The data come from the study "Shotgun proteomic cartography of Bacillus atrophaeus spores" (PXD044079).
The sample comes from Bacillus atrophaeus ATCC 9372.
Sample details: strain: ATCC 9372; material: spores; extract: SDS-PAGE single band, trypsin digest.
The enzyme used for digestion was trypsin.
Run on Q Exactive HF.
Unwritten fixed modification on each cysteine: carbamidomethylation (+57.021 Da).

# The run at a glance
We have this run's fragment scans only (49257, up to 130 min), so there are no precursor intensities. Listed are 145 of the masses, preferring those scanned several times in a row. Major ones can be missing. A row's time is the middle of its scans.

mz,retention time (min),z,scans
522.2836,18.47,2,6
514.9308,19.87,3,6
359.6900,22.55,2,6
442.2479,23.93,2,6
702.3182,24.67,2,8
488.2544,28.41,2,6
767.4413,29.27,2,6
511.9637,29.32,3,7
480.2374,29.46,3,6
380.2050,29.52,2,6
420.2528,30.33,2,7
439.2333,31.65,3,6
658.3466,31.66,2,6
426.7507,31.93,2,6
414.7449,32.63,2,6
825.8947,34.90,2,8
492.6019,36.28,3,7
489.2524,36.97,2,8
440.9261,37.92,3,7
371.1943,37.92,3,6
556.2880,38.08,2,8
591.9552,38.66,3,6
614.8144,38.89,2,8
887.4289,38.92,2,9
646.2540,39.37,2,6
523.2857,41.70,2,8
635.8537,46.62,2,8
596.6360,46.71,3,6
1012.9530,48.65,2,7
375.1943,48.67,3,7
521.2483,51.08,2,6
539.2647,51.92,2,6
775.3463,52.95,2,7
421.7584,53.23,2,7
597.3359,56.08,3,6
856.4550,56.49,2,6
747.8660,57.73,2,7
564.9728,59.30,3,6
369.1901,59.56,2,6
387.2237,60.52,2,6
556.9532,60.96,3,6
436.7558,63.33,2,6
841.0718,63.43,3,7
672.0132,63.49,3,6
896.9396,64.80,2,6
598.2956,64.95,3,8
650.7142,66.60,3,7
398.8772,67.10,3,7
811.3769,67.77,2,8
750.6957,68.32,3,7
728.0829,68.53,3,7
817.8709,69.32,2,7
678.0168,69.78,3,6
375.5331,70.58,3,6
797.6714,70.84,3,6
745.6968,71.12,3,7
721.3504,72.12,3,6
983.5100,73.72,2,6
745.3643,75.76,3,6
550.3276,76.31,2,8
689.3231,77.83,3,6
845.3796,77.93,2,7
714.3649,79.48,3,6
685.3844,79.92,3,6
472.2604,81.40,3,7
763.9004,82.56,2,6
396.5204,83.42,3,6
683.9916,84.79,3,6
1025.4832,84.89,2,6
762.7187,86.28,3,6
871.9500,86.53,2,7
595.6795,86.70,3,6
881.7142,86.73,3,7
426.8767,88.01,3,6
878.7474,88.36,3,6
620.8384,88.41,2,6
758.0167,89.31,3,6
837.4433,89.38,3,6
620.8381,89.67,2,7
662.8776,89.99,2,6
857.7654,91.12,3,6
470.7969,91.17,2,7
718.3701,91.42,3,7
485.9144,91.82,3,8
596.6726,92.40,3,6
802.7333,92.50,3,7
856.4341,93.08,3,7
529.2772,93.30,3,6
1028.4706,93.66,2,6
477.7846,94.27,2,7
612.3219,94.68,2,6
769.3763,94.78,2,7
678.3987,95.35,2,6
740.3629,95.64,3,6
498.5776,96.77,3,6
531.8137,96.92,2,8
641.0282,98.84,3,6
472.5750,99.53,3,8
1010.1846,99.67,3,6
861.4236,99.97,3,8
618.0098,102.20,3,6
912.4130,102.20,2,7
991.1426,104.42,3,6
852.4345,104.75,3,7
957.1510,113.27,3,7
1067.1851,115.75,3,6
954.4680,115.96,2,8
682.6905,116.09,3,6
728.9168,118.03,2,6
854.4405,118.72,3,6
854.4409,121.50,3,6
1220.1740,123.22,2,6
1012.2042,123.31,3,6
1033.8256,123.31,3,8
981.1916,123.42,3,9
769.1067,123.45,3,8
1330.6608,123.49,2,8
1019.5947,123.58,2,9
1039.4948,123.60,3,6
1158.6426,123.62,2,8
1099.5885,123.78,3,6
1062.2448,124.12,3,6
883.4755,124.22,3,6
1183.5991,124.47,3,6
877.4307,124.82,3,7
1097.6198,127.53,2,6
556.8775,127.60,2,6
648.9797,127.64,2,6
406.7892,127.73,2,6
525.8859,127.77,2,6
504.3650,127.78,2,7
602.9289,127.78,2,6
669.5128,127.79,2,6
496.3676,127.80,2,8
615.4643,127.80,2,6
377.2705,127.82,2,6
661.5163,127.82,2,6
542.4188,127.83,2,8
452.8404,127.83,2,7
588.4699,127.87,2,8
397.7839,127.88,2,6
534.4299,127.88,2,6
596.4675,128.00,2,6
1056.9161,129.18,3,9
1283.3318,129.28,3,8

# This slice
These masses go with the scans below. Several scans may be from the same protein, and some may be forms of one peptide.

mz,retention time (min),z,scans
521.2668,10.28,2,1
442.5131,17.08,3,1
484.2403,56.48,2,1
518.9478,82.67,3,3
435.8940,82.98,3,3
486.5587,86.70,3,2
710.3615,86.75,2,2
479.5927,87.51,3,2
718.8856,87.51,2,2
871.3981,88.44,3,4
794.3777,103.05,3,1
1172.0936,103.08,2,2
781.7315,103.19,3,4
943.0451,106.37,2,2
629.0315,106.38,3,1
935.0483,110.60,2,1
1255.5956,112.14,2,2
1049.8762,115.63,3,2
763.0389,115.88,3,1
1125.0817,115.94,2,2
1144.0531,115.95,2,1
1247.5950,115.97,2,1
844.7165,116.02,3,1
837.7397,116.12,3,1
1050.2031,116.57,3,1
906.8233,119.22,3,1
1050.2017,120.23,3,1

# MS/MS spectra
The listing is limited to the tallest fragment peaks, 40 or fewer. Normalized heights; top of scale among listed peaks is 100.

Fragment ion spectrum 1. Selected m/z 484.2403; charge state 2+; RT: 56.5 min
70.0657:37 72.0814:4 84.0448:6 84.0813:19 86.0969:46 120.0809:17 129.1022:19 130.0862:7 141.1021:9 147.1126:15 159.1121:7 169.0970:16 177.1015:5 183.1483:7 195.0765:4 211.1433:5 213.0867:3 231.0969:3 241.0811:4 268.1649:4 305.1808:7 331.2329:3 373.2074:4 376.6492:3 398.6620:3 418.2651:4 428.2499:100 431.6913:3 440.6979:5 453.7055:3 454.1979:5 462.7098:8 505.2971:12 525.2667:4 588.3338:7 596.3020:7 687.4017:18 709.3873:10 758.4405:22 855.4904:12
Peak annotations: 147.1126: y(1)+ +K, 305.1808: y(3)+ +GT, 418.2651: y(4)+ +L, 505.2971: y(5)+ +S, 709.3873: y(7)+ +GF, 129.1022: y(1)-H2O+, 130.0862: y(1)-NH3+, 241.0811: b(2)-H2O+, 231.0969: a(2)+, 84.0448: Imm-E-H2O, 84.0813: Imm-K-NH3, 86.0969: Imm-L/I, 120.0809: Imm-F
Ranking:
  EEGFSLGTK | firm
Source protein: Stage V sporulation protein AD (BATR1942_09985, A0ABM5LYG5)
Likely co-fragmented peptide: IPAVQEAIK/2 at m/z 484.79, with 211.1433: b(2)+, 331.2329: y(3)+, 588.3338: y(5)+, 687.4017: y(6)+, 758.4405: y(7)+, 855.4904: y(8)+

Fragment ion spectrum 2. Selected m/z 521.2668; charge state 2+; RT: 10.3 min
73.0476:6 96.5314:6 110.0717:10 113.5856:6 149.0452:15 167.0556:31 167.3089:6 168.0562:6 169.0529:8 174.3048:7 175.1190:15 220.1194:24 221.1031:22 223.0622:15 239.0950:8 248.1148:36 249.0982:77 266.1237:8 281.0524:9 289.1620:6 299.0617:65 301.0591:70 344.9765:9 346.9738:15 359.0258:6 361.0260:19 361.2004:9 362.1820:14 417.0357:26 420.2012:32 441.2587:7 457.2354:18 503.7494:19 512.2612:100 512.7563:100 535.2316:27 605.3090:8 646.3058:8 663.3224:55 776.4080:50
Peak annotations: 175.1190: y(1)+ +R, 289.1620: y(2)+ +N, 420.2012: y(3)+ +M, 535.2316: y(4)+ +D, 663.3224: y(5)+ +K, 776.4080: y(6)+ +L, 457.2354: y(7)++ +H, 266.1237: b(2)+ +QH, 248.1148: b(2)-H2O+, 249.0982: b(2)-NH3+, 361.2004: b(3)-H2O+, 362.1820: b(3)-NH3+, 605.3090: b(5)-NH3+, 512.2612: parent-H2O++, 512.7563: parent-NH3++, 110.0717: Imm-H
Ranking:
  QHLKDMNR | firm
Source protein: Stage V sporulation protein AD (BATR1942_09985, A0ABM5LYG5)

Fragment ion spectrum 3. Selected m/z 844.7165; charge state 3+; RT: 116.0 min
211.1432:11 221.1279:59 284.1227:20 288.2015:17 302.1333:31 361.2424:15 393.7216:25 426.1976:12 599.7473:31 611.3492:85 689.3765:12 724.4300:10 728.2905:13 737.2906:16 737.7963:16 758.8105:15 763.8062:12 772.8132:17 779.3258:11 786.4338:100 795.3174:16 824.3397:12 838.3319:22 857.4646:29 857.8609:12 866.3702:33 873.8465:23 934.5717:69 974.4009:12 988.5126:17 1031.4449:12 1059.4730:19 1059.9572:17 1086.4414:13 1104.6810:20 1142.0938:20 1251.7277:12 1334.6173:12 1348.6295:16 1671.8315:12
Peak annotations: 361.2424: y(3)+ +TIK, 689.3765: y(7)+, 786.4338: y(8)+ +P, 393.7216: y(8)++, 857.4646: y(9)+ +A, 988.5126: y(10)+ +M, 866.3702: y(17)++, 974.4009: y(19)++ +TD, 1059.4730: y(21)++ +GI, 302.1333: b(3)+ +VSD, 857.8609: y(17)-NH3++, 284.1227: b(3)-H2O+, 426.1976: int PAAAD
Ranking:
  VSDLGITDPFDMGSAMAPAAADTIK + a calcium ion in place of two protons (+37.947 Da) (site open) | tentative
Source protein: Stage V sporulation protein AD (BATR1942_09985, A0ABM5LYG5), if the peptide is right

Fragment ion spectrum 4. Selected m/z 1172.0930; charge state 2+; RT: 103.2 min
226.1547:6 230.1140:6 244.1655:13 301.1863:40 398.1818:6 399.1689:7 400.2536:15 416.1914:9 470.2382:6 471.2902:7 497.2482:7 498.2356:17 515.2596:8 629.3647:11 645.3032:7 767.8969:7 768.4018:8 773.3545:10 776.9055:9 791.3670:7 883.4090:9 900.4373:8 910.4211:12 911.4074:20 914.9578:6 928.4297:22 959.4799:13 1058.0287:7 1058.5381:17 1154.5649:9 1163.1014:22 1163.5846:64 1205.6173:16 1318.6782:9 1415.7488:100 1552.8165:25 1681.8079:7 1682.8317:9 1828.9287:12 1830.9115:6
Peak annotations: 244.1655: y(2)+ +PK, 301.1863: y(3)+ +G, 400.2536: y(4)+ +V, 471.2902: y(5)+ +A, 629.3647: y(7)+ +GT, 959.4799: y(10)+ +NSE, 1058.5381: y(11)+ +V, 1205.6173: y(12)+ +F, 1318.6782: y(13)+ +I, 1415.7488: y(14)+ +P, 1552.8165: y(15)+ +H, 776.9055: y(15)++, 1828.9287: y(17)+ +FE, 914.9578: y(17)++, 230.1140: b(2)+ +QT, 416.1914: b(3)+ +W, 515.2596: b(4)+ +V, 791.3670: b(6)+ +FE, 928.4297: b(7)+ +H, 226.1547: y(2)-H2O+, 767.8969: y(15)-H2O++, 768.4018: y(15)-NH3++, 398.1818: b(3)-H2O+, 399.1689: b(3)-NH3+, 497.2482: b(4)-H2O+, 498.2356: b(4)-NH3+, 645.3032: b(5)-NH3+, 773.3545: b(6)-H2O+, 910.4211: b(7)-H2O+, 911.4074: b(7)-NH3+, 900.4373: a(7)+, 1163.1014: parent-H2O++, 1163.5846: parent-NH3++
Ranking:
  QTWVFEHPIFVNSEGTAVGPK | firm
Source protein: Stage V sporulation protein AD (BATR1942_09985, A0ABM5LYG5)

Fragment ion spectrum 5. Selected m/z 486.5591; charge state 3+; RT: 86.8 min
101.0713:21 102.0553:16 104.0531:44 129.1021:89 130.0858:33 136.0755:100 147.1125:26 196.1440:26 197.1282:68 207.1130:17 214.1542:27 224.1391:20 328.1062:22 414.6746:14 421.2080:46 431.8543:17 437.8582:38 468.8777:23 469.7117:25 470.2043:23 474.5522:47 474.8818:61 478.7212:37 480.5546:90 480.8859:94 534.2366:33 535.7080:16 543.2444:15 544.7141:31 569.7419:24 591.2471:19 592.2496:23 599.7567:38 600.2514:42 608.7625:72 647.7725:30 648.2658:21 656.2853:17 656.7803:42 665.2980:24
Peak annotations: 147.1125: y(1)+ +K, 478.7212: y(9)++, 543.2444: y(10)++ +E, 608.7625: y(11)++ +M, 665.2980: y(12)++ +L, 129.1021: y(1)-H2O+, 130.0858: y(1)-NH3+, 469.7117: y(9)-H2O++, 470.2043: y(9)-NH3++, 534.2366: y(10)-H2O++, 599.7567: y(11)-H2O++, 600.2514: y(11)-NH3++, 224.1391: b(2)-H2O+, 101.0713: a(1)+, 214.1542: a(2)+, 480.5546: parent-H2O+++, 480.8859: parent-NH3+++, 102.0553: Imm-E, 104.0531: Imm-M
Ranking:
  QLMEDAVSSALQK plus a calcium ion in place of two protons (+37.947 Da), site not determined | tentative
Source protein: Stage V sporulation protein AD (BATR1942_09985, A0ABM5LYG5), if the peptide is right

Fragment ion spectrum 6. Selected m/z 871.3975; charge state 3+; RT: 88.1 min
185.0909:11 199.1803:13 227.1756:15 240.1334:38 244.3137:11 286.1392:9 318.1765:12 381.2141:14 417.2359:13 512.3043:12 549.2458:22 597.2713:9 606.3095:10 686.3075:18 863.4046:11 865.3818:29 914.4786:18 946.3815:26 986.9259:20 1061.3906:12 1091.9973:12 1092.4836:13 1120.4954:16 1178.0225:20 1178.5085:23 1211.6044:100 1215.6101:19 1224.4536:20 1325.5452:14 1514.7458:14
Peak annotations: 549.2458: y(4)+, 686.3075: y(5)+ +H, 946.3815: y(7)+ +EM, 1224.4536: y(9)+ +YD, 1325.5452: y(10)+ +T, 986.9259: y(16)++, 1091.9973: y(18)++ +PL, 1120.4954: y(19)++ +G, 1178.0225: y(20)++ +D, 240.1334: b(2)-H2O+, 865.3818: parent-H2O+++
Ranking:
  EKDGPLGSLFDKTYDEMHCNQK | good
Source protein: Stage V sporulation protein AD (BATR1942_09985, A0ABM5LYG5)

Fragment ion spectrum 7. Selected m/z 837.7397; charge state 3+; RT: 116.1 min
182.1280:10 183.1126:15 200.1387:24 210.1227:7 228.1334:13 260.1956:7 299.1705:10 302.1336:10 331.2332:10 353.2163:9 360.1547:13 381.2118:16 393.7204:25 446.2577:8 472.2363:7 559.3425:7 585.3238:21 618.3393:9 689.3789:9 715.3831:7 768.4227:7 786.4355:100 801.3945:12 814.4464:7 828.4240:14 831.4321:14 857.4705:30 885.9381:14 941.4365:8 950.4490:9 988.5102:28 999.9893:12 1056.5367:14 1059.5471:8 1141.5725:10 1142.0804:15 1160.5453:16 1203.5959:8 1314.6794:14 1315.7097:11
Peak annotations: 260.1956: y(2)+ +IK, 618.3393: y(6)+, 689.3789: y(7)+ +A, 786.4355: y(8)+ +P, 393.7204: y(8)++, 857.4705: y(9)+ +A, 988.5102: y(10)+ +M, 1059.5471: y(11)+ +A, 1203.5959: y(13)+ +GS, 302.1336: b(3)+ +VSD, 472.2363: b(5)+ +LG, 585.3238: b(6)+ +I, 801.3945: b(8)+ +TD, 1160.5453: b(11)+ +PFD, 768.4227: y(8)-H2O+, 360.1547: int DPF
Ranking:
  VSDLGITDPFDM(ox)GSAMAPAAADTIK picked at isotope +1 | good
Source protein: Stage V sporulation protein AD (BATR1942_09985, A0ABM5LYG5)

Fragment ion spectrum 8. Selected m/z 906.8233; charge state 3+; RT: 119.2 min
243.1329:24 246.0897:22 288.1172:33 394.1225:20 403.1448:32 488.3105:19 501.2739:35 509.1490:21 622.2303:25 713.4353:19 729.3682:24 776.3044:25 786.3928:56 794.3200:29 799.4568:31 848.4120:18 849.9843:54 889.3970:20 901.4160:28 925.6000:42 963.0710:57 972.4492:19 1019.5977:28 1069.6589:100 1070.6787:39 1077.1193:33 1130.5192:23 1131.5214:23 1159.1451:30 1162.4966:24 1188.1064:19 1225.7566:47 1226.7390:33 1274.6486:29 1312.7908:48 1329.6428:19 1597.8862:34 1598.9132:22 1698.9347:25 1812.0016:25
Peak annotations: 488.3105: y(4)+, 925.6000: y(8)+, 1069.6589: y(10)+ +GS, 1225.7566: y(12)+ +GV, 1312.7908: y(13)+ +S, 713.4353: y(14)++ +L, 1597.8862: y(16)+ +GD, 799.4568: y(16)++, 1698.9347: y(17)+ +T, 849.9843: y(17)++, 963.0710: y(19)++ +IL, 1019.5977: y(20)++ +L, 1077.1193: y(21)++ +D, 288.1172: b(3)+ +TAD, 403.1448: b(4)+ +D, 794.3200: b(7)+ +YDL, 776.3044: b(7)-H2O+, 889.3970: b(8)-H2O+, 394.1225: int DDY, 509.1490: int DDYD
Ranking:
  TADDYDLILTGDLSGVGSPIVKDLLK | firm
Source protein: Stage V sporulation protein AD (BATR1942_09985, A0ABM5LYG5)

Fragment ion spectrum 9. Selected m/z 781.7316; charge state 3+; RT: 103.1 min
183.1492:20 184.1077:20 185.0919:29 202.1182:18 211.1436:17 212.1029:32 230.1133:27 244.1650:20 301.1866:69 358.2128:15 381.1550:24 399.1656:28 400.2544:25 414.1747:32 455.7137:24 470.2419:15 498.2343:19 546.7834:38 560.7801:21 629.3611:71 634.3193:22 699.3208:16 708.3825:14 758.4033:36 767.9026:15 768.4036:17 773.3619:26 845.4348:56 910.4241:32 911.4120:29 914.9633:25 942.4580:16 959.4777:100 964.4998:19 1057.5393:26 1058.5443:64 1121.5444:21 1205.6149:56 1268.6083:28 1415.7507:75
The same neutral mass as scan 4, in a different charge state and at about the same time. Shared peaks include scan 4's y(3)+, y(4)+, y(7)+, y(10)+, y(11)+, y(12)+, y(14)+ and y(17)++.
Peak annotations: 244.1650: y(2)+ +PK, 301.1866: y(3)+ +G, 400.2544: y(4)+ +V, 629.3611: y(7)+ +GTA, 758.4033: y(8)+ +E, 845.4348: y(9)+ +S, 959.4777: y(10)+ +N, 1058.5443: y(11)+ +V, 1205.6149: y(12)+ +F, 1415.7507: y(14)+ +PI, 708.3825: y(14)++, 914.9633: y(17)++ +FEH, 964.4998: y(18)++ +V, 1057.5393: y(19)++ +W, 230.1133: b(2)+ +QT, 942.4580: y(10)-NH3+, 767.9026: y(15)-H2O++, 212.1029: b(2)-H2O+, 399.1656: b(3)-NH3+, 498.2343: b(4)-NH3+, 773.3619: b(6)-H2O+, 910.4241: b(7)-H2O+, 911.4120: b(7)-NH3+, 455.7137: b(7)-H2O++, 1121.5444: b(9)-NH3+, 560.7801: b(9)-H2O++, 1268.6083: b(10)-NH3+, 634.3193: b(10)-H2O++, 202.1182: a(2)+, 183.1492: int PI-CO, 211.1436: int PI, 358.2128: int PIF, 414.1747: int FEH, 768.4036: y(15)-H2O++ iso1
Ranking:
  QTWVFEHPIFVNSEGTAVGPK | firm
Source protein: Stage V sporulation protein AD (BATR1942_09985, A0ABM5LYG5)

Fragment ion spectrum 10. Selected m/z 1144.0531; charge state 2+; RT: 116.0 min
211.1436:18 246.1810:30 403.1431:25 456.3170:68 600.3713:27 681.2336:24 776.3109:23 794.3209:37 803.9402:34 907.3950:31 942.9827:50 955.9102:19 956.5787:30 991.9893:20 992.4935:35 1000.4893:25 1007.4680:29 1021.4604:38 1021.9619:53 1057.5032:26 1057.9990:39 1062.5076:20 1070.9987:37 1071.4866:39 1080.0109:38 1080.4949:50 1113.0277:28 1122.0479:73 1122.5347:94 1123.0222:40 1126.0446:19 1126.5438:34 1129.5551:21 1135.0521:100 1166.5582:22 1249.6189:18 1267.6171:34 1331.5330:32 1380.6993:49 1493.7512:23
Peak annotations: 246.1810: y(2)+ +VK, 456.3170: y(4)+ +PI, 600.3713: y(6)+ +GS, 956.5787: y(10)+, 1166.5582: y(12)+ +GD(ca), 1267.6171: y(13)+ +T, 1380.6993: y(14)+ +L, 803.9402: y(16)++ +LI, 942.9827: y(18)++ +YD, 1000.4893: y(19)++ +D, 1057.9990: y(20)++ +D, 403.1431: b(4)+, 681.2336: b(6)+ +YD, 794.3209: b(7)+ +L, 907.3950: b(8)+ +I, 1331.5330: b(12)+, 1249.6189: y(13)-H2O+, 991.9893: y(19)-NH3++, 776.3109: b(7)-H2O+, 1135.0521: parent-H2O++, 211.1436: int PI, 992.4935: y(19)-NH3++ iso1
Ranking:
  TADDYDLILTGDLSGVGSPIVK, carrying a calcium ion in place of two protons (+37.947 Da) at an undetermined site | good
Source protein: Stage V sporulation protein AD (BATR1942_09985, A0ABM5LYG5)

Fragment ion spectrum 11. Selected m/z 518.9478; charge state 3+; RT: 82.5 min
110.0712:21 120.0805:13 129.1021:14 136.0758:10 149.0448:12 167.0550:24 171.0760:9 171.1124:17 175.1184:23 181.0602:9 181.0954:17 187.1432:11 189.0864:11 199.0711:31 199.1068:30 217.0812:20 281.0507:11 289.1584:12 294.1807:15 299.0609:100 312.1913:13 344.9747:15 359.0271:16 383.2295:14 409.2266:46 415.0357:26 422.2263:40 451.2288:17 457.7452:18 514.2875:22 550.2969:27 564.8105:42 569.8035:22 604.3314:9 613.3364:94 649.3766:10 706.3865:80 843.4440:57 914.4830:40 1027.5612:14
Peak annotations: 175.1184: y(1)+ +R, 451.2288: y(3)+ +FE, 550.2969: y(4)+ +V, 706.3865: y(6)+ +GV, 843.4440: y(7)+ +H, 422.2263: y(7)++, 914.4830: y(8)+ +A, 457.7452: y(8)++, 1027.5612: y(9)+ +I, 514.2875: y(9)++, 564.8105: y(10)++ +T, 613.3364: y(11)++ +P, 409.2266: y(11)+++, 217.0812: b(2)+ +ES, 604.3314: y(11)-H2O++, 199.0711: b(2)-H2O+, 189.0864: a(2)+, 171.1124: int PT-CO, 181.0954: int PT-H2O, 199.1068: int PT, 294.1807: int IPT-H2O, 312.1913: int IPT, 383.2295: int PTIA, 110.0712: Imm-H, 120.0805: Imm-F
Ranking:
  ESIPTIAHGVVFER | firm
Source protein: Stage V sporulation protein AD (BATR1942_09985, A0ABM5LYG5)

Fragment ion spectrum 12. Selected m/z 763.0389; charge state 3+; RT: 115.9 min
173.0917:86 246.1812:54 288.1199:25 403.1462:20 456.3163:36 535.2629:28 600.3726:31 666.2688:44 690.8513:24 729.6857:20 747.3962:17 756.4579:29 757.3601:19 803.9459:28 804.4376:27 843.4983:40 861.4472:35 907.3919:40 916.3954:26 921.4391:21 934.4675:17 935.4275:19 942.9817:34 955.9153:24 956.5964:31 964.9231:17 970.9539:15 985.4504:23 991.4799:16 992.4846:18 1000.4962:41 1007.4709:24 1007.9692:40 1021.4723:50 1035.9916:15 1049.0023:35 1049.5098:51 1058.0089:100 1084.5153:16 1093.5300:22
The same neutral mass as scan 10, in a different charge state and at about the same time. Shared peaks include that scan's b(8)+, y(2)+, y(4)+, y(6)+, y(16)++, y(18)++, y(19)++ and y(20)++.
Peak annotations: 246.1812: y(2)+ +VK, 456.3163: y(4)+ +PI, 600.3726: y(6)+ +GS, 756.4579: y(8)+ +GV, 843.4983: y(9)+ +S, 690.8513: y(14)++, 747.3962: y(15)++ +I, 803.9459: y(16)++ +L, 861.4472: y(17)++ +D, 942.9817: y(18)++ +Y, 1000.4962: y(19)++ +D, 1058.0089: y(20)++ +D, 1093.5300: y(21)++ +A, 173.0917: b(2)+ +TA, 288.1199: b(3)+ +D, 403.1462: b(4)+ +D, 907.3919: b(8)+, 934.4675: y(18)-NH3++, 991.4799: y(19)-H2O++, 1049.0023: y(20)-H2O++, 1049.5098: y(20)-NH3++, 1084.5153: y(21)-H2O++, 757.3601: parent-NH3+++
Ranking:
  TADDYDLILTGDLSGVGSPIVK with a calcium ion in place of two protons (+37.947 Da) (unlocalised) | good
Source protein: Stage V sporulation protein AD (BATR1942_09985, A0ABM5LYG5)

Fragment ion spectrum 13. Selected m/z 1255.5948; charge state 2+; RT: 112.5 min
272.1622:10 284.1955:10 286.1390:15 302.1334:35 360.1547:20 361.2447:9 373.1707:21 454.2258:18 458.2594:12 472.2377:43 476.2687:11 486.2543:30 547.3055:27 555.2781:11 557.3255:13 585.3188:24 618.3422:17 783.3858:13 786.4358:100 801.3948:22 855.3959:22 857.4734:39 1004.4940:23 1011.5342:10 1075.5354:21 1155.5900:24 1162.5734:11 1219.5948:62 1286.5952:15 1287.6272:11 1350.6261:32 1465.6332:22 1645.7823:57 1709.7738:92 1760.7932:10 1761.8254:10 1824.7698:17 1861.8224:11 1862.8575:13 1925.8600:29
Peak annotations: 361.2447: y(3)+ +TIK, 476.2687: y(4)+ +D, 547.3055: y(5)+ +A, 618.3422: y(6)+ +A, 786.4358: y(8)+ +PA, 857.4734: y(9)+ +A, 1004.4940: y(10)+ +M(ox), 1075.5354: y(11)+ +A, 1162.5734: y(12)+ +S, 1219.5948: y(13)+ +G, 1350.6261: y(14)+ +M, 1465.6332: y(15)+ +D, 1709.7738: y(17)+ +PF, 855.3959: y(17)++, 1824.7698: y(18)+ +D, 1925.8600: y(19)+ +T, 302.1334: b(3)+ +VSD, 472.2377: b(5)+ +LG, 585.3188: b(6)+ +I, 801.3948: b(8)+ +TD, 458.2594: y(4)-H2O+, 1155.5900: y(13)-CH4SO+, 1645.7823: y(17)-CH4SO+, 454.2258: b(5)-H2O+, 783.3858: b(8)-H2O+, 557.3255: a(6)+, 284.1955: int LGI, 286.1390: int DLG, 360.1547: int DPF, 373.1707: int SDLG
Ranking:
  VSDLGITDPFDMGSAM(ox)APAAADTIK | firm
Source protein: Stage V sporulation protein AD (BATR1942_09985, A0ABM5LYG5)

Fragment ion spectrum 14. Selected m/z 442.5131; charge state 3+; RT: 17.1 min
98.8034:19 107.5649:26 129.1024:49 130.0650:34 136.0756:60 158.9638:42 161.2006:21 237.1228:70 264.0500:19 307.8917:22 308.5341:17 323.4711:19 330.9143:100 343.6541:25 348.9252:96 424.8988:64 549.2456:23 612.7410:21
Peak annotations: 549.2456: y(4)+, 343.6541: y(5)++ +H, 612.7410: y(9)++, 129.1024: y(1)-H2O+, 237.1228: a(2)+, 136.0756: Imm-Y
Ranking:
  TYDEMHCNQK | good
Source protein: Stage V sporulation protein AD (BATR1942_09985, A0ABM5LYG5)

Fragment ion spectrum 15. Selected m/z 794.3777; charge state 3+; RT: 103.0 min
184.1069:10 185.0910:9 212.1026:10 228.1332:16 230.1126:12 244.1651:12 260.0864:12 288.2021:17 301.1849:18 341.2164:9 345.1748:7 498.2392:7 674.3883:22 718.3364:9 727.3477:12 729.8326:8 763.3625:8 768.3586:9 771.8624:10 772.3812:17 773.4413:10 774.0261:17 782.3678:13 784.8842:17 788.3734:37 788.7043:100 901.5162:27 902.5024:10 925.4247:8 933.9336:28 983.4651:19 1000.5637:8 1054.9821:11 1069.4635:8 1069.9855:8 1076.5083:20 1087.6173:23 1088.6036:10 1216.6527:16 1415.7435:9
Peak annotations: 244.1651: y(2)+ +PK, 301.1849: y(3)+ +G, 1415.7435: y(14)+, 933.9336: y(17)++ +FE(ca)H, 983.4651: y(18)++ +V, 1076.5083: y(19)++ +W, 230.1126: b(2)+ +QT, 925.4247: y(17)-NH3++, 212.1026: b(2)-H2O+, 788.3734: parent-H2O+++, 788.7043: parent-NH3+++, 228.1332: int AVG
Ranking:
  QTWVFEHPIFVNSEGTAVGPK with a calcium ion in place of two protons (+37.947 Da); the site is not settled | tentative
Source protein: Stage V sporulation protein AD (BATR1942_09985, A0ABM5LYG5), if the peptide is right

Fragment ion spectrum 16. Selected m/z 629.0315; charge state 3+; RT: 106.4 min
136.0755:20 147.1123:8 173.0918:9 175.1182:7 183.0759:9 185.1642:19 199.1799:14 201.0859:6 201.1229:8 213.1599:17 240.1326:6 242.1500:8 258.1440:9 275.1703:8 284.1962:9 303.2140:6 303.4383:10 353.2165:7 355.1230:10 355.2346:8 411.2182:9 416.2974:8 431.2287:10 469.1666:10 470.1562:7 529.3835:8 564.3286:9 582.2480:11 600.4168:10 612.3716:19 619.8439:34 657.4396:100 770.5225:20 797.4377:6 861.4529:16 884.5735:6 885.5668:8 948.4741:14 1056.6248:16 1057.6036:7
Peak annotations: 147.1123: y(1)+ +K, 275.1703: y(2)+ +Q, 861.4529: y(7)+, 431.2287: y(7)++, 948.4741: y(8)+ +S, 213.1599: b(2)+ +VL, 258.1440: y(2)-NH3+, 185.1642: a(2)+
Ranking:
  VLVVATGALLSPTM(ox)IQQK | good
Source protein: Stage V sporulation protein AD (BATR1942_09985, A0ABM5LYG5)

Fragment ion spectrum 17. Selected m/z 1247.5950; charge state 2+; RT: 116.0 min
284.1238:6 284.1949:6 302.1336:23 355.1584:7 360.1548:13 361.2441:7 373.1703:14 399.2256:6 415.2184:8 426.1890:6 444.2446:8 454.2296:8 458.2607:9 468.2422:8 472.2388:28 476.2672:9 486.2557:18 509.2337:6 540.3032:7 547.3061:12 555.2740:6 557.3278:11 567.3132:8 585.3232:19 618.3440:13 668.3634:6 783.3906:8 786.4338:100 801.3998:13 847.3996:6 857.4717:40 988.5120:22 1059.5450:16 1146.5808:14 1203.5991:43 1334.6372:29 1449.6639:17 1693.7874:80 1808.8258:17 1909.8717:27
Against scan 13, the neutral mass is about 16.00 Da lighter. Recurring here: scan 13's b(6)+, b(8)+, y(3)+, y(4)+, y(5)+, y(6)+, y(8)+ and y(9)+. Shifted by that mass: that scan's y(10)+ to 988.5120, y(11)+ to 1059.5450, y(12)+ to 1146.5808, y(13)+ to 1203.5991, y(14)+ to 1334.6372.
Peak annotations: 361.2441: y(3)+ +TIK, 476.2672: y(4)+ +D, 547.3061: y(5)+ +A, 618.3440: y(6)+ +A, 786.4338: y(8)+ +PA, 857.4717: y(9)+ +A, 988.5120: y(10)+ +M, 1059.5450: y(11)+ +A, 1146.5808: y(12)+ +S, 1203.5991: y(13)+ +G, 1334.6372: y(14)+ +M, 1449.6639: y(15)+ +D, 1693.7874: y(17)+ +PF, 847.3996: y(17)++, 1808.8258: y(18)+ +D, 1909.8717: y(19)+ +T, 302.1336: b(3)+ +VSD, 415.2184: b(4)+ +L, 472.2388: b(5)+ +G, 585.3232: b(6)+ +I, 801.3998: b(8)+ +TD, 458.2607: y(4)-H2O+, 284.1238: b(3)-H2O+, 454.2296: b(5)-H2O+, 567.3132: b(6)-H2O+, 668.3634: b(7)-H2O+, 783.3906: b(8)-H2O+, 444.2446: a(5)+, 557.3278: a(6)+, 284.1949: int LGI, 360.1548: int DPF, 373.1703: int SDLG, 399.2256: int DLGI
Ranking:
  VSDLGITDPFDMGSAMAPAAADTIK | firm
Source protein: Stage V sporulation protein AD (BATR1942_09985, A0ABM5LYG5)

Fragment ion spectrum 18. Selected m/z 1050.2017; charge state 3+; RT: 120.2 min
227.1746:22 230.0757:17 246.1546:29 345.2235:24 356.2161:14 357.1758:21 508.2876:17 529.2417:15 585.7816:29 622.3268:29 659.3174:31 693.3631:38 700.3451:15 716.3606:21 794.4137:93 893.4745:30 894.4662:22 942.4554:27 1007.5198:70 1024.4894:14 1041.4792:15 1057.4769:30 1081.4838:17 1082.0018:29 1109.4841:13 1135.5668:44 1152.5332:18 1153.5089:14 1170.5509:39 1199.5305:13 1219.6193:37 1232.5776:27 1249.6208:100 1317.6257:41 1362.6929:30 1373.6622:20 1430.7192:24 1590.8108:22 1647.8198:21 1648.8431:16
Peak annotations: 246.1546: y(2)+ +AR, 345.2235: y(3)+ +V, 508.2876: y(4)+ +Y, 622.3268: y(5)+ +N, 693.3631: y(6)+ +A, 794.4137: y(7)+ +T, 893.4745: y(8)+ +V, 1007.5198: y(9)+ +N, 1135.5668: y(10)+ +Q, 1249.6208: y(11)+ +N, 1362.6929: y(12)+ +L, 1590.8108: y(14)+ +DL, 1647.8198: y(15)+ +G, 230.0757: b(2)+ +NN(deam), 942.4554: b(8)+, 1057.4769: b(9)+ +D, 529.2417: b(9)++, 1170.5509: b(10)+ +L, 585.7816: b(10)++, 1317.6257: b(11)+ +F, 659.3174: b(11)++, 1430.7192: b(12)+ +L, 1232.5776: y(11)-NH3+, 1152.5332: b(10)-H2O+, 1153.5089: b(10)-NH3+, 1219.6193: b(22)-H2O++, 227.1746: int LL, 357.1758: int N(deam)LQ
Ranking:
  NN(deam)LQKDDIDLFLAGDLLNQNVTANYVAR | tentative
  N(deam)NLQKDDIDLFLAGDLLNQNVTANYVAR | speculative
Source protein: Stage V sporulation protein AD (BATR1942_09985, A0ABM5LYG5)

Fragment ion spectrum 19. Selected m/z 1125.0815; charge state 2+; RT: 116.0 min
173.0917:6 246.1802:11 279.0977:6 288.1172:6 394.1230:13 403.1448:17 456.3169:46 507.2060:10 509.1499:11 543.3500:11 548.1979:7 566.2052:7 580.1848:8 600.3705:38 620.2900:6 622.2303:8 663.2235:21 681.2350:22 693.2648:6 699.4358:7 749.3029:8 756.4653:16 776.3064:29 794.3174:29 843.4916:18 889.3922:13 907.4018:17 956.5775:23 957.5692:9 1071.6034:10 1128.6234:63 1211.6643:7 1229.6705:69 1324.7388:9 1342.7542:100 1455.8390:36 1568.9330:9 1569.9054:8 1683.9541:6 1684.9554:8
Against scan 10, this peptide measures about 37.94 Da lighter. Shared peaks include scan 10's b(4)+, b(6)+, b(7)+, b(8)+, y(2)+, y(4)+, y(6)+ and y(10)+. Shifted by that mass: that scan's y(12)+ to 1128.6234, y(13)+ to 1229.6705, y(14)+ to 1342.7542.
Peak annotations: 246.1802: y(2)+ +VK, 456.3169: y(4)+ +PI, 543.3500: y(5)+ +S, 600.3705: y(6)+ +G, 699.4358: y(7)+ +V, 756.4653: y(8)+ +G, 843.4916: y(9)+ +S, 956.5775: y(10)+ +L, 1071.6034: y(11)+ +D, 1128.6234: y(12)+ +G, 1229.6705: y(13)+ +T, 1342.7542: y(14)+ +L, 1455.8390: y(15)+ +I, 1568.9330: y(16)+ +L, 1683.9541: y(17)+ +D, 173.0917: b(2)+ +TA, 288.1172: b(3)+ +D, 403.1448: b(4)+ +D, 566.2052: b(5)+ +Y, 681.2350: b(6)+ +D, 794.3174: b(7)+ +L, 907.4018: b(8)+ +I, 1211.6643: y(13)-H2O+, 1324.7388: y(14)-H2O+, 548.1979: b(5)-H2O+, 663.2235: b(6)-H2O+, 776.3064: b(7)-H2O+, 889.3922: b(8)-H2O+, 279.0977: int DY, 394.1230: int DDY, 507.2060: int DYDL, 509.1499: int DDYD, 1684.9554: y(17)+ iso1
Ranking:
  TADDYDLILTGDLSGVGSPIVK | firm
Source protein: Stage V sporulation protein AD (BATR1942_09985, A0ABM5LYG5)

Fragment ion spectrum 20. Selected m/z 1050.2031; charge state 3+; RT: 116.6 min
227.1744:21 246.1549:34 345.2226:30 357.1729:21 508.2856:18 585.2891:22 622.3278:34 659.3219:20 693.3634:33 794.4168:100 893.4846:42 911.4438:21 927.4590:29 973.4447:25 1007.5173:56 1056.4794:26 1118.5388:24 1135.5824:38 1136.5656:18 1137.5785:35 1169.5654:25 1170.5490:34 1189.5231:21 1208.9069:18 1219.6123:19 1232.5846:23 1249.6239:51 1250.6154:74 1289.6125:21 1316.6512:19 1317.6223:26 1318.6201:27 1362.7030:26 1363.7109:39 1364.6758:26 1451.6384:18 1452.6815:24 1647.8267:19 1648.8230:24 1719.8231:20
Peak annotations: 246.1549: y(2)+ +AR, 345.2226: y(3)+ +V, 508.2856: y(4)+ +Y, 622.3278: y(5)+ +N, 693.3634: y(6)+ +A, 794.4168: y(7)+ +T, 893.4846: y(8)+ +V, 1007.5173: y(9)+ +N, 1135.5824: y(10)+ +Q, 1250.6154: y(11)+ +N(deam), 1363.7109: y(12)+ +L, 1648.8230: y(15)+ +GDL, 1056.4794: b(9)+, 1169.5654: b(10)+ +L, 585.2891: b(10)++, 1316.6512: b(11)+ +F, 1118.5388: y(10)-NH3+, 1232.5846: y(11)-H2O+, 1219.6123: b(22)-H2O++, 227.1744: int LL, 357.1729: int LN(deam)Q
Ranking:
  NNLQKDDIDLFLAGDLLN(deam)QNVTANYVAR | speculative
  NN(deam)LQKDDIDLFLAGDLLNQNVTANYVAR | speculative
  N(deam)NLQKDDIDLFLAGDLLNQNVTANYVAR | speculative
  NNLQKDDIDLFLAGDLLNQNVTANYVAR picked at isotope +1 | speculative
Source protein: Stage V sporulation protein AD (BATR1942_09985, A0ABM5LYG5), if the peptide is right

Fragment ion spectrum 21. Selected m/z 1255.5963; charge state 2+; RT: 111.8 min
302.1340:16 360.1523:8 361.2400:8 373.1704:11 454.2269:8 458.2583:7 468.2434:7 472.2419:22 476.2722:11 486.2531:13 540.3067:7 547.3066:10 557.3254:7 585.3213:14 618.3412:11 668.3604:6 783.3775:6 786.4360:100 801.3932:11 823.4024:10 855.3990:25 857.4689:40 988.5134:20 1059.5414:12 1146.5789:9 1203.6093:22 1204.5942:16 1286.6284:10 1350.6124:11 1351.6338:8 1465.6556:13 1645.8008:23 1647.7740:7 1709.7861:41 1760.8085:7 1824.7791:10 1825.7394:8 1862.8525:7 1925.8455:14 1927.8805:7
Same precursor as scan 13. A modification may sit on another residue here, which would move the fragments between the two sites. The peaks in common include scan 13's y(8)+, y(9)+, y(14)+, y(15)+, y(17)+, y(17)++, y(18)+ and y(19)+.
Peak annotations: 361.2400: y(3)+ +TIK, 476.2722: y(4)+ +D, 547.3066: y(5)+ +A, 618.3412: y(6)+ +A, 786.4360: y(8)+ +PA, 857.4689: y(9)+ +A, 988.5134: y(10)+ +M, 1059.5414: y(11)+ +A, 1146.5789: y(12)+ +S, 1203.6093: y(13)+ +G, 1350.6124: y(14)+ +M(ox), 1465.6556: y(15)+ +D, 1709.7861: y(17)+ +PF, 855.3990: y(17)++, 1824.7791: y(18)+ +D, 1925.8455: y(19)+ +T, 302.1340: b(3)+ +VSD, 472.2419: b(5)+ +LG, 585.3213: b(6)+ +I, 801.3932: b(8)+ +TD, 458.2583: y(4)-H2O+, 1286.6284: y(14)-CH4SO+, 1760.8085: y(18)-CH4SO+, 454.2269: b(5)-H2O+, 668.3604: b(7)-H2O+, 783.3775: b(8)-H2O+, 557.3254: a(6)+, 360.1523: int DPF, 373.1704: int SDLG
Ranking:
  VSDLGITDPFDM(ox)GSAMAPAAADTIK | firm
Source protein: Stage V sporulation protein AD (BATR1942_09985, A0ABM5LYG5)

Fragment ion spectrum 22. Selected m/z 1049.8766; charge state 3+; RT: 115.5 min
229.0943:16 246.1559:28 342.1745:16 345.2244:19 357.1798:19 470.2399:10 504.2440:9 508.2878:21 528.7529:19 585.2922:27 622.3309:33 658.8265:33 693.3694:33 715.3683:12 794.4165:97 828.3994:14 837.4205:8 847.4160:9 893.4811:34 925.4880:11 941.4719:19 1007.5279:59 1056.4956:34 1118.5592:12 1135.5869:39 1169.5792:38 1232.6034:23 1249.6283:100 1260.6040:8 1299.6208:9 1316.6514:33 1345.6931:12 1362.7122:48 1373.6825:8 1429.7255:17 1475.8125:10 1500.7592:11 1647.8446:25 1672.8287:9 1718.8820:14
Peak annotations: 246.1559: y(2)+ +AR, 345.2244: y(3)+ +V, 508.2878: y(4)+ +Y, 622.3309: y(5)+ +N, 693.3694: y(6)+ +A, 794.4165: y(7)+ +T, 893.4811: y(8)+ +V, 1007.5279: y(9)+ +N, 1135.5869: y(10)+ +Q, 1249.6283: y(11)+ +N, 1362.7122: y(12)+ +L, 1475.8125: y(13)+ +L, 1647.8446: y(15)+ +GD, 1718.8820: y(16)+ +A, 229.0943: b(2)+ +NN, 342.1745: b(3)+ +L, 470.2399: b(4)+ +Q, 357.1798: b(6)++ +KD, 941.4719: b(8)+ +DI, 1056.4956: b(9)+ +D, 528.7529: b(9)++, 1169.5792: b(10)+ +L, 585.2922: b(10)++, 1316.6514: b(11)+ +F, 658.8265: b(11)++, 1429.7255: b(12)+ +L, 715.3683: b(12)++, 1500.7592: b(13)+ +A, 1672.8287: b(15)+ +GD, 1118.5592: y(10)-NH3+, 1232.6034: y(11)-NH3+, 1345.6931: y(12)-NH3+, 1299.6208: b(11)-NH3+
Ranking:
  NNLQKDDIDLFLAGDLLNQNVTANYVAR | firm
Source protein: Stage V sporulation protein AD (BATR1942_09985, A0ABM5LYG5)

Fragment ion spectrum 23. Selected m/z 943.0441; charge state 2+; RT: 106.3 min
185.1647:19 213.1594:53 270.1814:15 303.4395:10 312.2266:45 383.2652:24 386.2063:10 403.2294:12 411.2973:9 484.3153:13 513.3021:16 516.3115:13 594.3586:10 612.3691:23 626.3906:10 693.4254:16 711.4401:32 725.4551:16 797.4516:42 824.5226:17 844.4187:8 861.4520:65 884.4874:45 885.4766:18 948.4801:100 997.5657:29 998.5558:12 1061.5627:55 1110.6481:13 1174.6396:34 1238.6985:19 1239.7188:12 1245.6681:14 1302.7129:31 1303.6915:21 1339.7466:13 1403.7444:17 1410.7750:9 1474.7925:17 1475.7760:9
Same neutral mass as scan 16, at another charge and at about the same time. Shared peaks include that scan's b(2)+, y(7)+ and y(8)+.
Peak annotations: 403.2294: y(3)+ +QQK, 516.3115: y(4)+ +I, 861.4520: y(7)+ +PTM(ox), 948.4801: y(8)+ +S, 1061.5627: y(9)+ +L, 1174.6396: y(10)+ +L, 1245.6681: y(11)+ +A, 1302.7129: y(12)+ +G, 1403.7444: y(13)+ +T, 1474.7925: y(14)+ +A, 213.1594: b(2)+ +VL, 312.2266: b(3)+ +V, 411.2973: b(4)+ +V, 711.4401: b(8)+, 824.5226: b(9)+ +L, 386.2063: y(3)-NH3+, 797.4516: y(7)-CH4SO+, 844.4187: y(7)-NH3+, 884.4874: y(8)-CH4SO+, 997.5657: y(9)-CH4SO+, 1110.6481: y(10)-CH4SO+, 693.4254: b(8)-H2O+, 185.1647: a(2)+, 270.1814: int VVA, 383.2652: int LVVA
Ranking:
  VLVVATGALLSPTM(ox)IQQK | firm
Source protein: Stage V sporulation protein AD (BATR1942_09985, A0ABM5LYG5)

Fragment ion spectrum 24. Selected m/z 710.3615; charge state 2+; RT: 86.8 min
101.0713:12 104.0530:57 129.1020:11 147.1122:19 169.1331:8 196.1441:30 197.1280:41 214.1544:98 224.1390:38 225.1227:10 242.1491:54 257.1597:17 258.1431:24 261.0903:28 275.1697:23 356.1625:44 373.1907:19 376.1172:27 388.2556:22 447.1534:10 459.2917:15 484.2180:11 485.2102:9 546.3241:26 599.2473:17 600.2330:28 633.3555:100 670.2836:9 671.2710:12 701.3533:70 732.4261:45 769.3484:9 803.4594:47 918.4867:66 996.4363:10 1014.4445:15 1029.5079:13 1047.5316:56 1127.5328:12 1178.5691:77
Peak annotations: 147.1122: y(1)+ +K, 275.1697: y(2)+ +Q, 388.2556: y(3)+ +L, 459.2917: y(4)+ +A, 546.3241: y(5)+ +S, 633.3555: y(6)+ +S, 732.4261: y(7)+ +V, 803.4594: y(8)+ +A, 918.4867: y(9)+ +D, 1047.5316: y(10)+ +E, 1178.5691: y(11)+ +M, 242.1491: b(2)+ +QL, 373.1907: b(3)+ +M, 129.1020: y(1)-H2O+, 257.1597: y(2)-H2O+, 258.1431: y(2)-NH3+, 1029.5079: y(10)-H2O+, 224.1390: b(2)-H2O+, 225.1227: b(2)-NH3+, 356.1625: b(3)-NH3+, 484.2180: b(4)-H2O+, 485.2102: b(4)-NH3+, 599.2473: b(5)-H2O+, 600.2330: b(5)-NH3+, 670.2836: b(6)-H2O+, 671.2710: b(6)-NH3+, 769.3484: b(7)-H2O+, 1014.4445: b(10)-H2O+, 1127.5328: b(11)-H2O+, 101.0713: a(1)+, 214.1544: a(2)+, 701.3533: parent-H2O++, 261.0903: int ME, 376.1172: int MED, 447.1534: int MEDA, 104.0530: Imm-M
Ranking:
  QLMEDAVSSALQK | firm
Source protein: Stage V sporulation protein AD (BATR1942_09985, A0ABM5LYG5)

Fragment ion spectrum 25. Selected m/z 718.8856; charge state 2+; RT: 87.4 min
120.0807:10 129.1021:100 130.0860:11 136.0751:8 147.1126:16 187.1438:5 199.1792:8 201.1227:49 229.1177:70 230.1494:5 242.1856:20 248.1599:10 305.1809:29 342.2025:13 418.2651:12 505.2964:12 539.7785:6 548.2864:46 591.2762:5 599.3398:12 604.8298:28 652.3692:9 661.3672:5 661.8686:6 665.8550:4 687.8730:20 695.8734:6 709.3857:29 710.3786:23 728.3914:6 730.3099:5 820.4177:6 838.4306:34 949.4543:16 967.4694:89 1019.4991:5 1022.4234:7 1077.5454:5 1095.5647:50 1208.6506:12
Against scan 1, this peptide measures about 469.29 Da heavier. Shared peaks include that scan's y(1)+, y(3)+, y(4)+, y(5)+ and y(7)+.
Peak annotations: 147.1126: y(1)+ +K, 248.1599: y(2)+ +T, 305.1809: y(3)+ +G, 418.2651: y(4)+ +L, 505.2964: y(5)+ +S, 652.3692: y(6)+ +F, 709.3857: y(7)+ +G, 838.4306: y(8)+ +E, 967.4694: y(9)+ +E, 1095.5647: y(10)+ +K, 548.2864: y(10)++, 1208.6506: y(11)+ +L, 604.8298: y(11)++, 661.3672: y(12)++ +L, 229.1177: b(2)+ +DL, 342.2025: b(3)+ +L, 599.3398: b(5)+ +KE, 1019.4991: b(9)+, 129.1021: y(1)-H2O+, 130.0860: y(1)-NH3+, 230.1494: y(2)-H2O+, 820.4177: y(8)-H2O+, 949.4543: y(9)-H2O+, 1077.5454: y(10)-H2O+, 539.7785: y(10)-NH3++, 201.1227: a(2)+, 242.1856: int LK, 120.0807: Imm-F, 661.8686: y(12)++ iso1
Ranking:
  DLLKEEGFSLGTK | firm
Source protein: Stage V sporulation protein AD (BATR1942_09985, A0ABM5LYG5)

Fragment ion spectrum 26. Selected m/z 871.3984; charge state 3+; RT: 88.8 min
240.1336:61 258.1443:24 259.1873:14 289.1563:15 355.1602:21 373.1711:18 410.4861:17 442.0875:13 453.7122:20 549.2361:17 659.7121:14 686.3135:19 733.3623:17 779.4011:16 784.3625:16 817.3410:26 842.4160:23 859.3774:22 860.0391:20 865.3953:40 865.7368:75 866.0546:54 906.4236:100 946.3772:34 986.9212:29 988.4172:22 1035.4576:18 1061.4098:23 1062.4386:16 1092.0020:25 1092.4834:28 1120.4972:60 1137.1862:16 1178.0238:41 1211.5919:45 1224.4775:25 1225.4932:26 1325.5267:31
Same precursor as scan 6. Shared peaks include that scan's y(5)+, y(7)+, y(9)+, y(10)+, y(16)++, y(18)++, y(19)++ and y(20)++.
Peak annotations: 549.2361: y(4)+, 686.3135: y(5)+ +H, 817.3410: y(6)+ +M, 946.3772: y(7)+ +E, 1061.4098: y(8)+ +D, 1224.4775: y(9)+ +Y, 1325.5267: y(10)+ +T, 986.9212: y(16)++, 1092.0020: y(18)++ +PL, 1120.4972: y(19)++ +G, 1178.0238: y(20)++ +D, 258.1443: b(2)+ +EK, 373.1711: b(3)+ +D, 240.1336: b(2)-H2O+, 355.1602: b(3)-H2O+, 865.3953: parent-H2O+++, 865.7368: parent-NH3+++
Ranking:
  EKDGPLGSLFDKTYDEMHCNQK | firm
Source protein: Stage V sporulation protein AD (BATR1942_09985, A0ABM5LYG5)

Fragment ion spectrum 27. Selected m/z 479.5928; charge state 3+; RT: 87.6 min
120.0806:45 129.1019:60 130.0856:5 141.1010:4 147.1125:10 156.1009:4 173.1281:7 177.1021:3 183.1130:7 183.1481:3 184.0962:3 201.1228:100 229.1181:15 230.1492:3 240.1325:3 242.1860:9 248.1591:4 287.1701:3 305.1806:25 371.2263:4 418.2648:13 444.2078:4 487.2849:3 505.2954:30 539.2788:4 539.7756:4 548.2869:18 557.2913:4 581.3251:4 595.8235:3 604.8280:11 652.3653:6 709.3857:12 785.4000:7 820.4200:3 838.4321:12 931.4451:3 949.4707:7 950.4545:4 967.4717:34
Same neutral mass as scan 25, at another charge and at about the same time. The peaks in common include that scan's y(4)+, y(5)+, y(6)+, y(7)+, y(8)+, y(9)+, y(10)++ and y(11)++.
Peak annotations: 147.1125: y(1)+ +K, 248.1591: y(2)+ +T, 305.1806: y(3)+ +G, 418.2648: y(4)+ +L, 505.2954: y(5)+ +S, 652.3653: y(6)+ +F, 709.3857: y(7)+ +G, 838.4321: y(8)+ +E, 967.4717: y(9)+ +E, 548.2869: y(10)++ +K, 604.8280: y(11)++ +L, 229.1181: b(2)+ +DL, 785.4000: b(7)+, 129.1019: y(1)-H2O+, 130.0856: y(1)-NH3+, 230.1492: y(2)-H2O+, 287.1701: y(3)-H2O+, 487.2849: y(5)-H2O+, 820.4200: y(8)-H2O+, 539.2788: y(10)-H2O++, 539.7756: y(10)-NH3++, 595.8235: y(11)-H2O++, 581.3251: b(5)-H2O+, 201.1228: a(2)+, 242.1860: int LK, 371.2263: int LKE, 444.2078: int KEEG, 120.0806: Imm-F
Ranking:
  DLLKEEGFSLGTK | firm
Source protein: Stage V sporulation protein AD (BATR1942_09985, A0ABM5LYG5)

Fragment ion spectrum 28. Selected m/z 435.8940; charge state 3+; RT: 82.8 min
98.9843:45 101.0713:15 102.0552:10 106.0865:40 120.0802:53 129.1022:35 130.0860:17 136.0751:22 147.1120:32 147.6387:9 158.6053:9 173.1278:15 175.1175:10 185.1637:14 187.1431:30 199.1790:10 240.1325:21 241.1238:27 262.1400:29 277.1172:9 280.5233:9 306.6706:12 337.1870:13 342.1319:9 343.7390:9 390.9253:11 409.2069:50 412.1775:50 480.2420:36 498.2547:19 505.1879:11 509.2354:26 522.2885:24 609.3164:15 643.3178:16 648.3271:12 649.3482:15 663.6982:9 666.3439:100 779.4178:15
Peak annotations: 147.1120: y(1)+ +K, 262.1400: y(2)+ +D, 409.2069: y(3)+ +F, 522.2885: y(4)+ +L, 609.3164: y(5)+ +S, 666.3439: y(6)+ +G, 779.4178: y(7)+ +L, 129.1022: y(1)-H2O+, 130.0860: y(1)-NH3+, 648.3271: y(6)-H2O+, 240.1325: b(2)-H2O+, 412.1775: b(4)-H2O+, 509.2354: b(5)-H2O+, 102.0552: a(1)+, 120.0802: Imm-F
Ranking:
  EKDGPLGSLFDK | firm
Source protein: Stage V sporulation protein AD (BATR1942_09985, A0ABM5LYG5)

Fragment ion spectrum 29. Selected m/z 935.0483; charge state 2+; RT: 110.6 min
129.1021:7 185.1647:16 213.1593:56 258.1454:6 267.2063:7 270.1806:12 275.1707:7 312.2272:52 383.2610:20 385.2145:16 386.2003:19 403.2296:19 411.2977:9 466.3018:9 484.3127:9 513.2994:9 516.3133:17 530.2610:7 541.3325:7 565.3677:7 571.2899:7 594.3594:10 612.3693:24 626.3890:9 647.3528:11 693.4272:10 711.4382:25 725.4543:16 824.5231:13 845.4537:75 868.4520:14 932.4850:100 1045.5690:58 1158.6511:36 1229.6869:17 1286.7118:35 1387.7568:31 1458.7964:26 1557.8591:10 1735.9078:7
Relative to scan 16, this peptide measures about 15.99 Da lighter. The peaks in common include scan 16's b(2)+ and y(2)+. Moved by the same mass: that scan's y(7)+ to 845.4537, y(8)+ to 932.4850.
Peak annotations: 275.1707: y(2)+ +QK, 403.2296: y(3)+ +Q, 516.3133: y(4)+ +I, 647.3528: y(5)+ +M, 845.4537: y(7)+ +PT, 932.4850: y(8)+ +S, 1045.5690: y(9)+ +L, 1158.6511: y(10)+ +L, 1229.6869: y(11)+ +A, 1286.7118: y(12)+ +G, 1387.7568: y(13)+ +T, 1458.7964: y(14)+ +A, 1557.8591: y(15)+ +V, 213.1593: b(2)+ +VL, 312.2272: b(3)+ +V, 411.2977: b(4)+ +V, 711.4382: b(8)+, 824.5231: b(9)+ +L, 129.1021: y(1)-H2O+, 258.1454: y(2)-NH3+, 386.2003: y(3)-NH3+, 565.3677: b(6)-H2O+, 693.4272: b(8)-H2O+, 185.1647: a(2)+, 270.1806: int VVA, 571.2899: int PTMIQ
Ranking:
  VLVVATGALLSPTMIQQK | firm
Source protein: Stage V sporulation protein AD (BATR1942_09985, A0ABM5LYG5)

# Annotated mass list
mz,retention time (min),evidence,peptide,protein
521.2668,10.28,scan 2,QHLKDMNR,Stage V sporulation protein AD (A0ABM5LYG5)
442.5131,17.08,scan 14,TYDEMHCNQK,Stage V sporulation protein AD (A0ABM5LYG5)
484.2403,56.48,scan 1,EEGFSLGTK,Stage V sporulation protein AD (A0ABM5LYG5)
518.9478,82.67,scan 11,ESIPTIAHGVVFER,Stage V sporulation protein AD (A0ABM5LYG5)
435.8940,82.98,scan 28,EKDGPLGSLFDK,Stage V sporulation protein AD (A0ABM5LYG5)
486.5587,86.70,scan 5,QLMEDAVSSALQK + a calcium ion in place of two protons (+37.947 Da) (site open) (only a guess),"Stage V sporulation protein AD (A0ABM5LYG5), if the peptide is right"
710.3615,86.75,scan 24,QLMEDAVSSALQK,Stage V sporulation protein AD (A0ABM5LYG5)
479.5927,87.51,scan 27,DLLKEEGFSLGTK,Stage V sporulation protein AD (A0ABM5LYG5)
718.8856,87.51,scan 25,DLLKEEGFSLGTK,Stage V sporulation protein AD (A0ABM5LYG5)
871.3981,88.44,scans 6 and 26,EKDGPLGSLFDKTYDEMHCNQK,Stage V sporulation protein AD (A0ABM5LYG5)
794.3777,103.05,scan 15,"QTWVFEHPIFVNSEGTAVGPK, carrying a calcium ion in place of two protons (+37.947 Da) at an undetermined site (only a guess)","Stage V sporulation protein AD (A0ABM5LYG5), if the peptide is right"
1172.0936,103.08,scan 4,QTWVFEHPIFVNSEGTAVGPK,Stage V sporulation protein AD (A0ABM5LYG5)
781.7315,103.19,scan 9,QTWVFEHPIFVNSEGTAVGPK,Stage V sporulation protein AD (A0ABM5LYG5)
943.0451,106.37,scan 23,VLVVATGALLSPTM(ox)IQQK,Stage V sporulation protein AD (A0ABM5LYG5)
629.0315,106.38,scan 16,VLVVATGALLSPTM(ox)IQQK,Stage V sporulation protein AD (A0ABM5LYG5)
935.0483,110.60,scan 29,VLVVATGALLSPTMIQQK,Stage V sporulation protein AD (A0ABM5LYG5)
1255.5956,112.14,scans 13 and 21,VSDLGITDPFDM(ox)GSAMAPAAADTIK,Stage V sporulation protein AD (A0ABM5LYG5)
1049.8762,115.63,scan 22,NNLQKDDIDLFLAGDLLNQNVTANYVAR,Stage V sporulation protein AD (A0ABM5LYG5)
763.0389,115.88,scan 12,"TADDYDLILTGDLSGVGSPIVK, carrying a calcium ion in place of two protons (+37.947 Da) at an undetermined site",Stage V sporulation protein AD (A0ABM5LYG5)
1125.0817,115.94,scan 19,TADDYDLILTGDLSGVGSPIVK,Stage V sporulation protein AD (A0ABM5LYG5)
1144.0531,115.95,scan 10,TADDYDLILTGDLSGVGSPIVK + a calcium ion in place of two protons (+37.947 Da) (site open),Stage V sporulation protein AD (A0ABM5LYG5)
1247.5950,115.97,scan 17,VSDLGITDPFDMGSAMAPAAADTIK,Stage V sporulation protein AD (A0ABM5LYG5)
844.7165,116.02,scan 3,VSDLGITDPFDMGSAMAPAAADTIK with a calcium ion in place of two protons (+37.947 Da) (unlocalised) (only a guess),"Stage V sporulation protein AD (A0ABM5LYG5), if the peptide is right"
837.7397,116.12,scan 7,VSDLGITDPFDM(ox)GSAMAPAAADTIK picked at isotope +1,Stage V sporulation protein AD (A0ABM5LYG5)
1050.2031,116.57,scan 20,NNLQKDDIDLFLAGDLLN(deam)QNVTANYVAR (only a guess),"Stage V sporulation protein AD (A0ABM5LYG5), if the peptide is right"
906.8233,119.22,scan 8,TADDYDLILTGDLSGVGSPIVKDLLK,Stage V sporulation protein AD (A0ABM5LYG5)
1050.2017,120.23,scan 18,NN(deam)LQKDDIDLFLAGDLLNQNVTANYVAR (site uncertain),Stage V sporulation protein AD (A0ABM5LYG5)

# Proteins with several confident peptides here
- Scans 1, 2, 4, 6, 7, 8, 9, 10, 11, 12, 13, 14, 16, 17, 18, 19, 21, 22, 23, 24, 25, 26, 27, 28 and 29: 14 peptides of Stage V sporulation protein AD (BATR1942_09985, A0ABM5LYG5). These scans cover residues 7-49, 57-97, 190-257 and 302-333 of its 338 residues. Scans 3, 5, 15 and 20 may belong here too.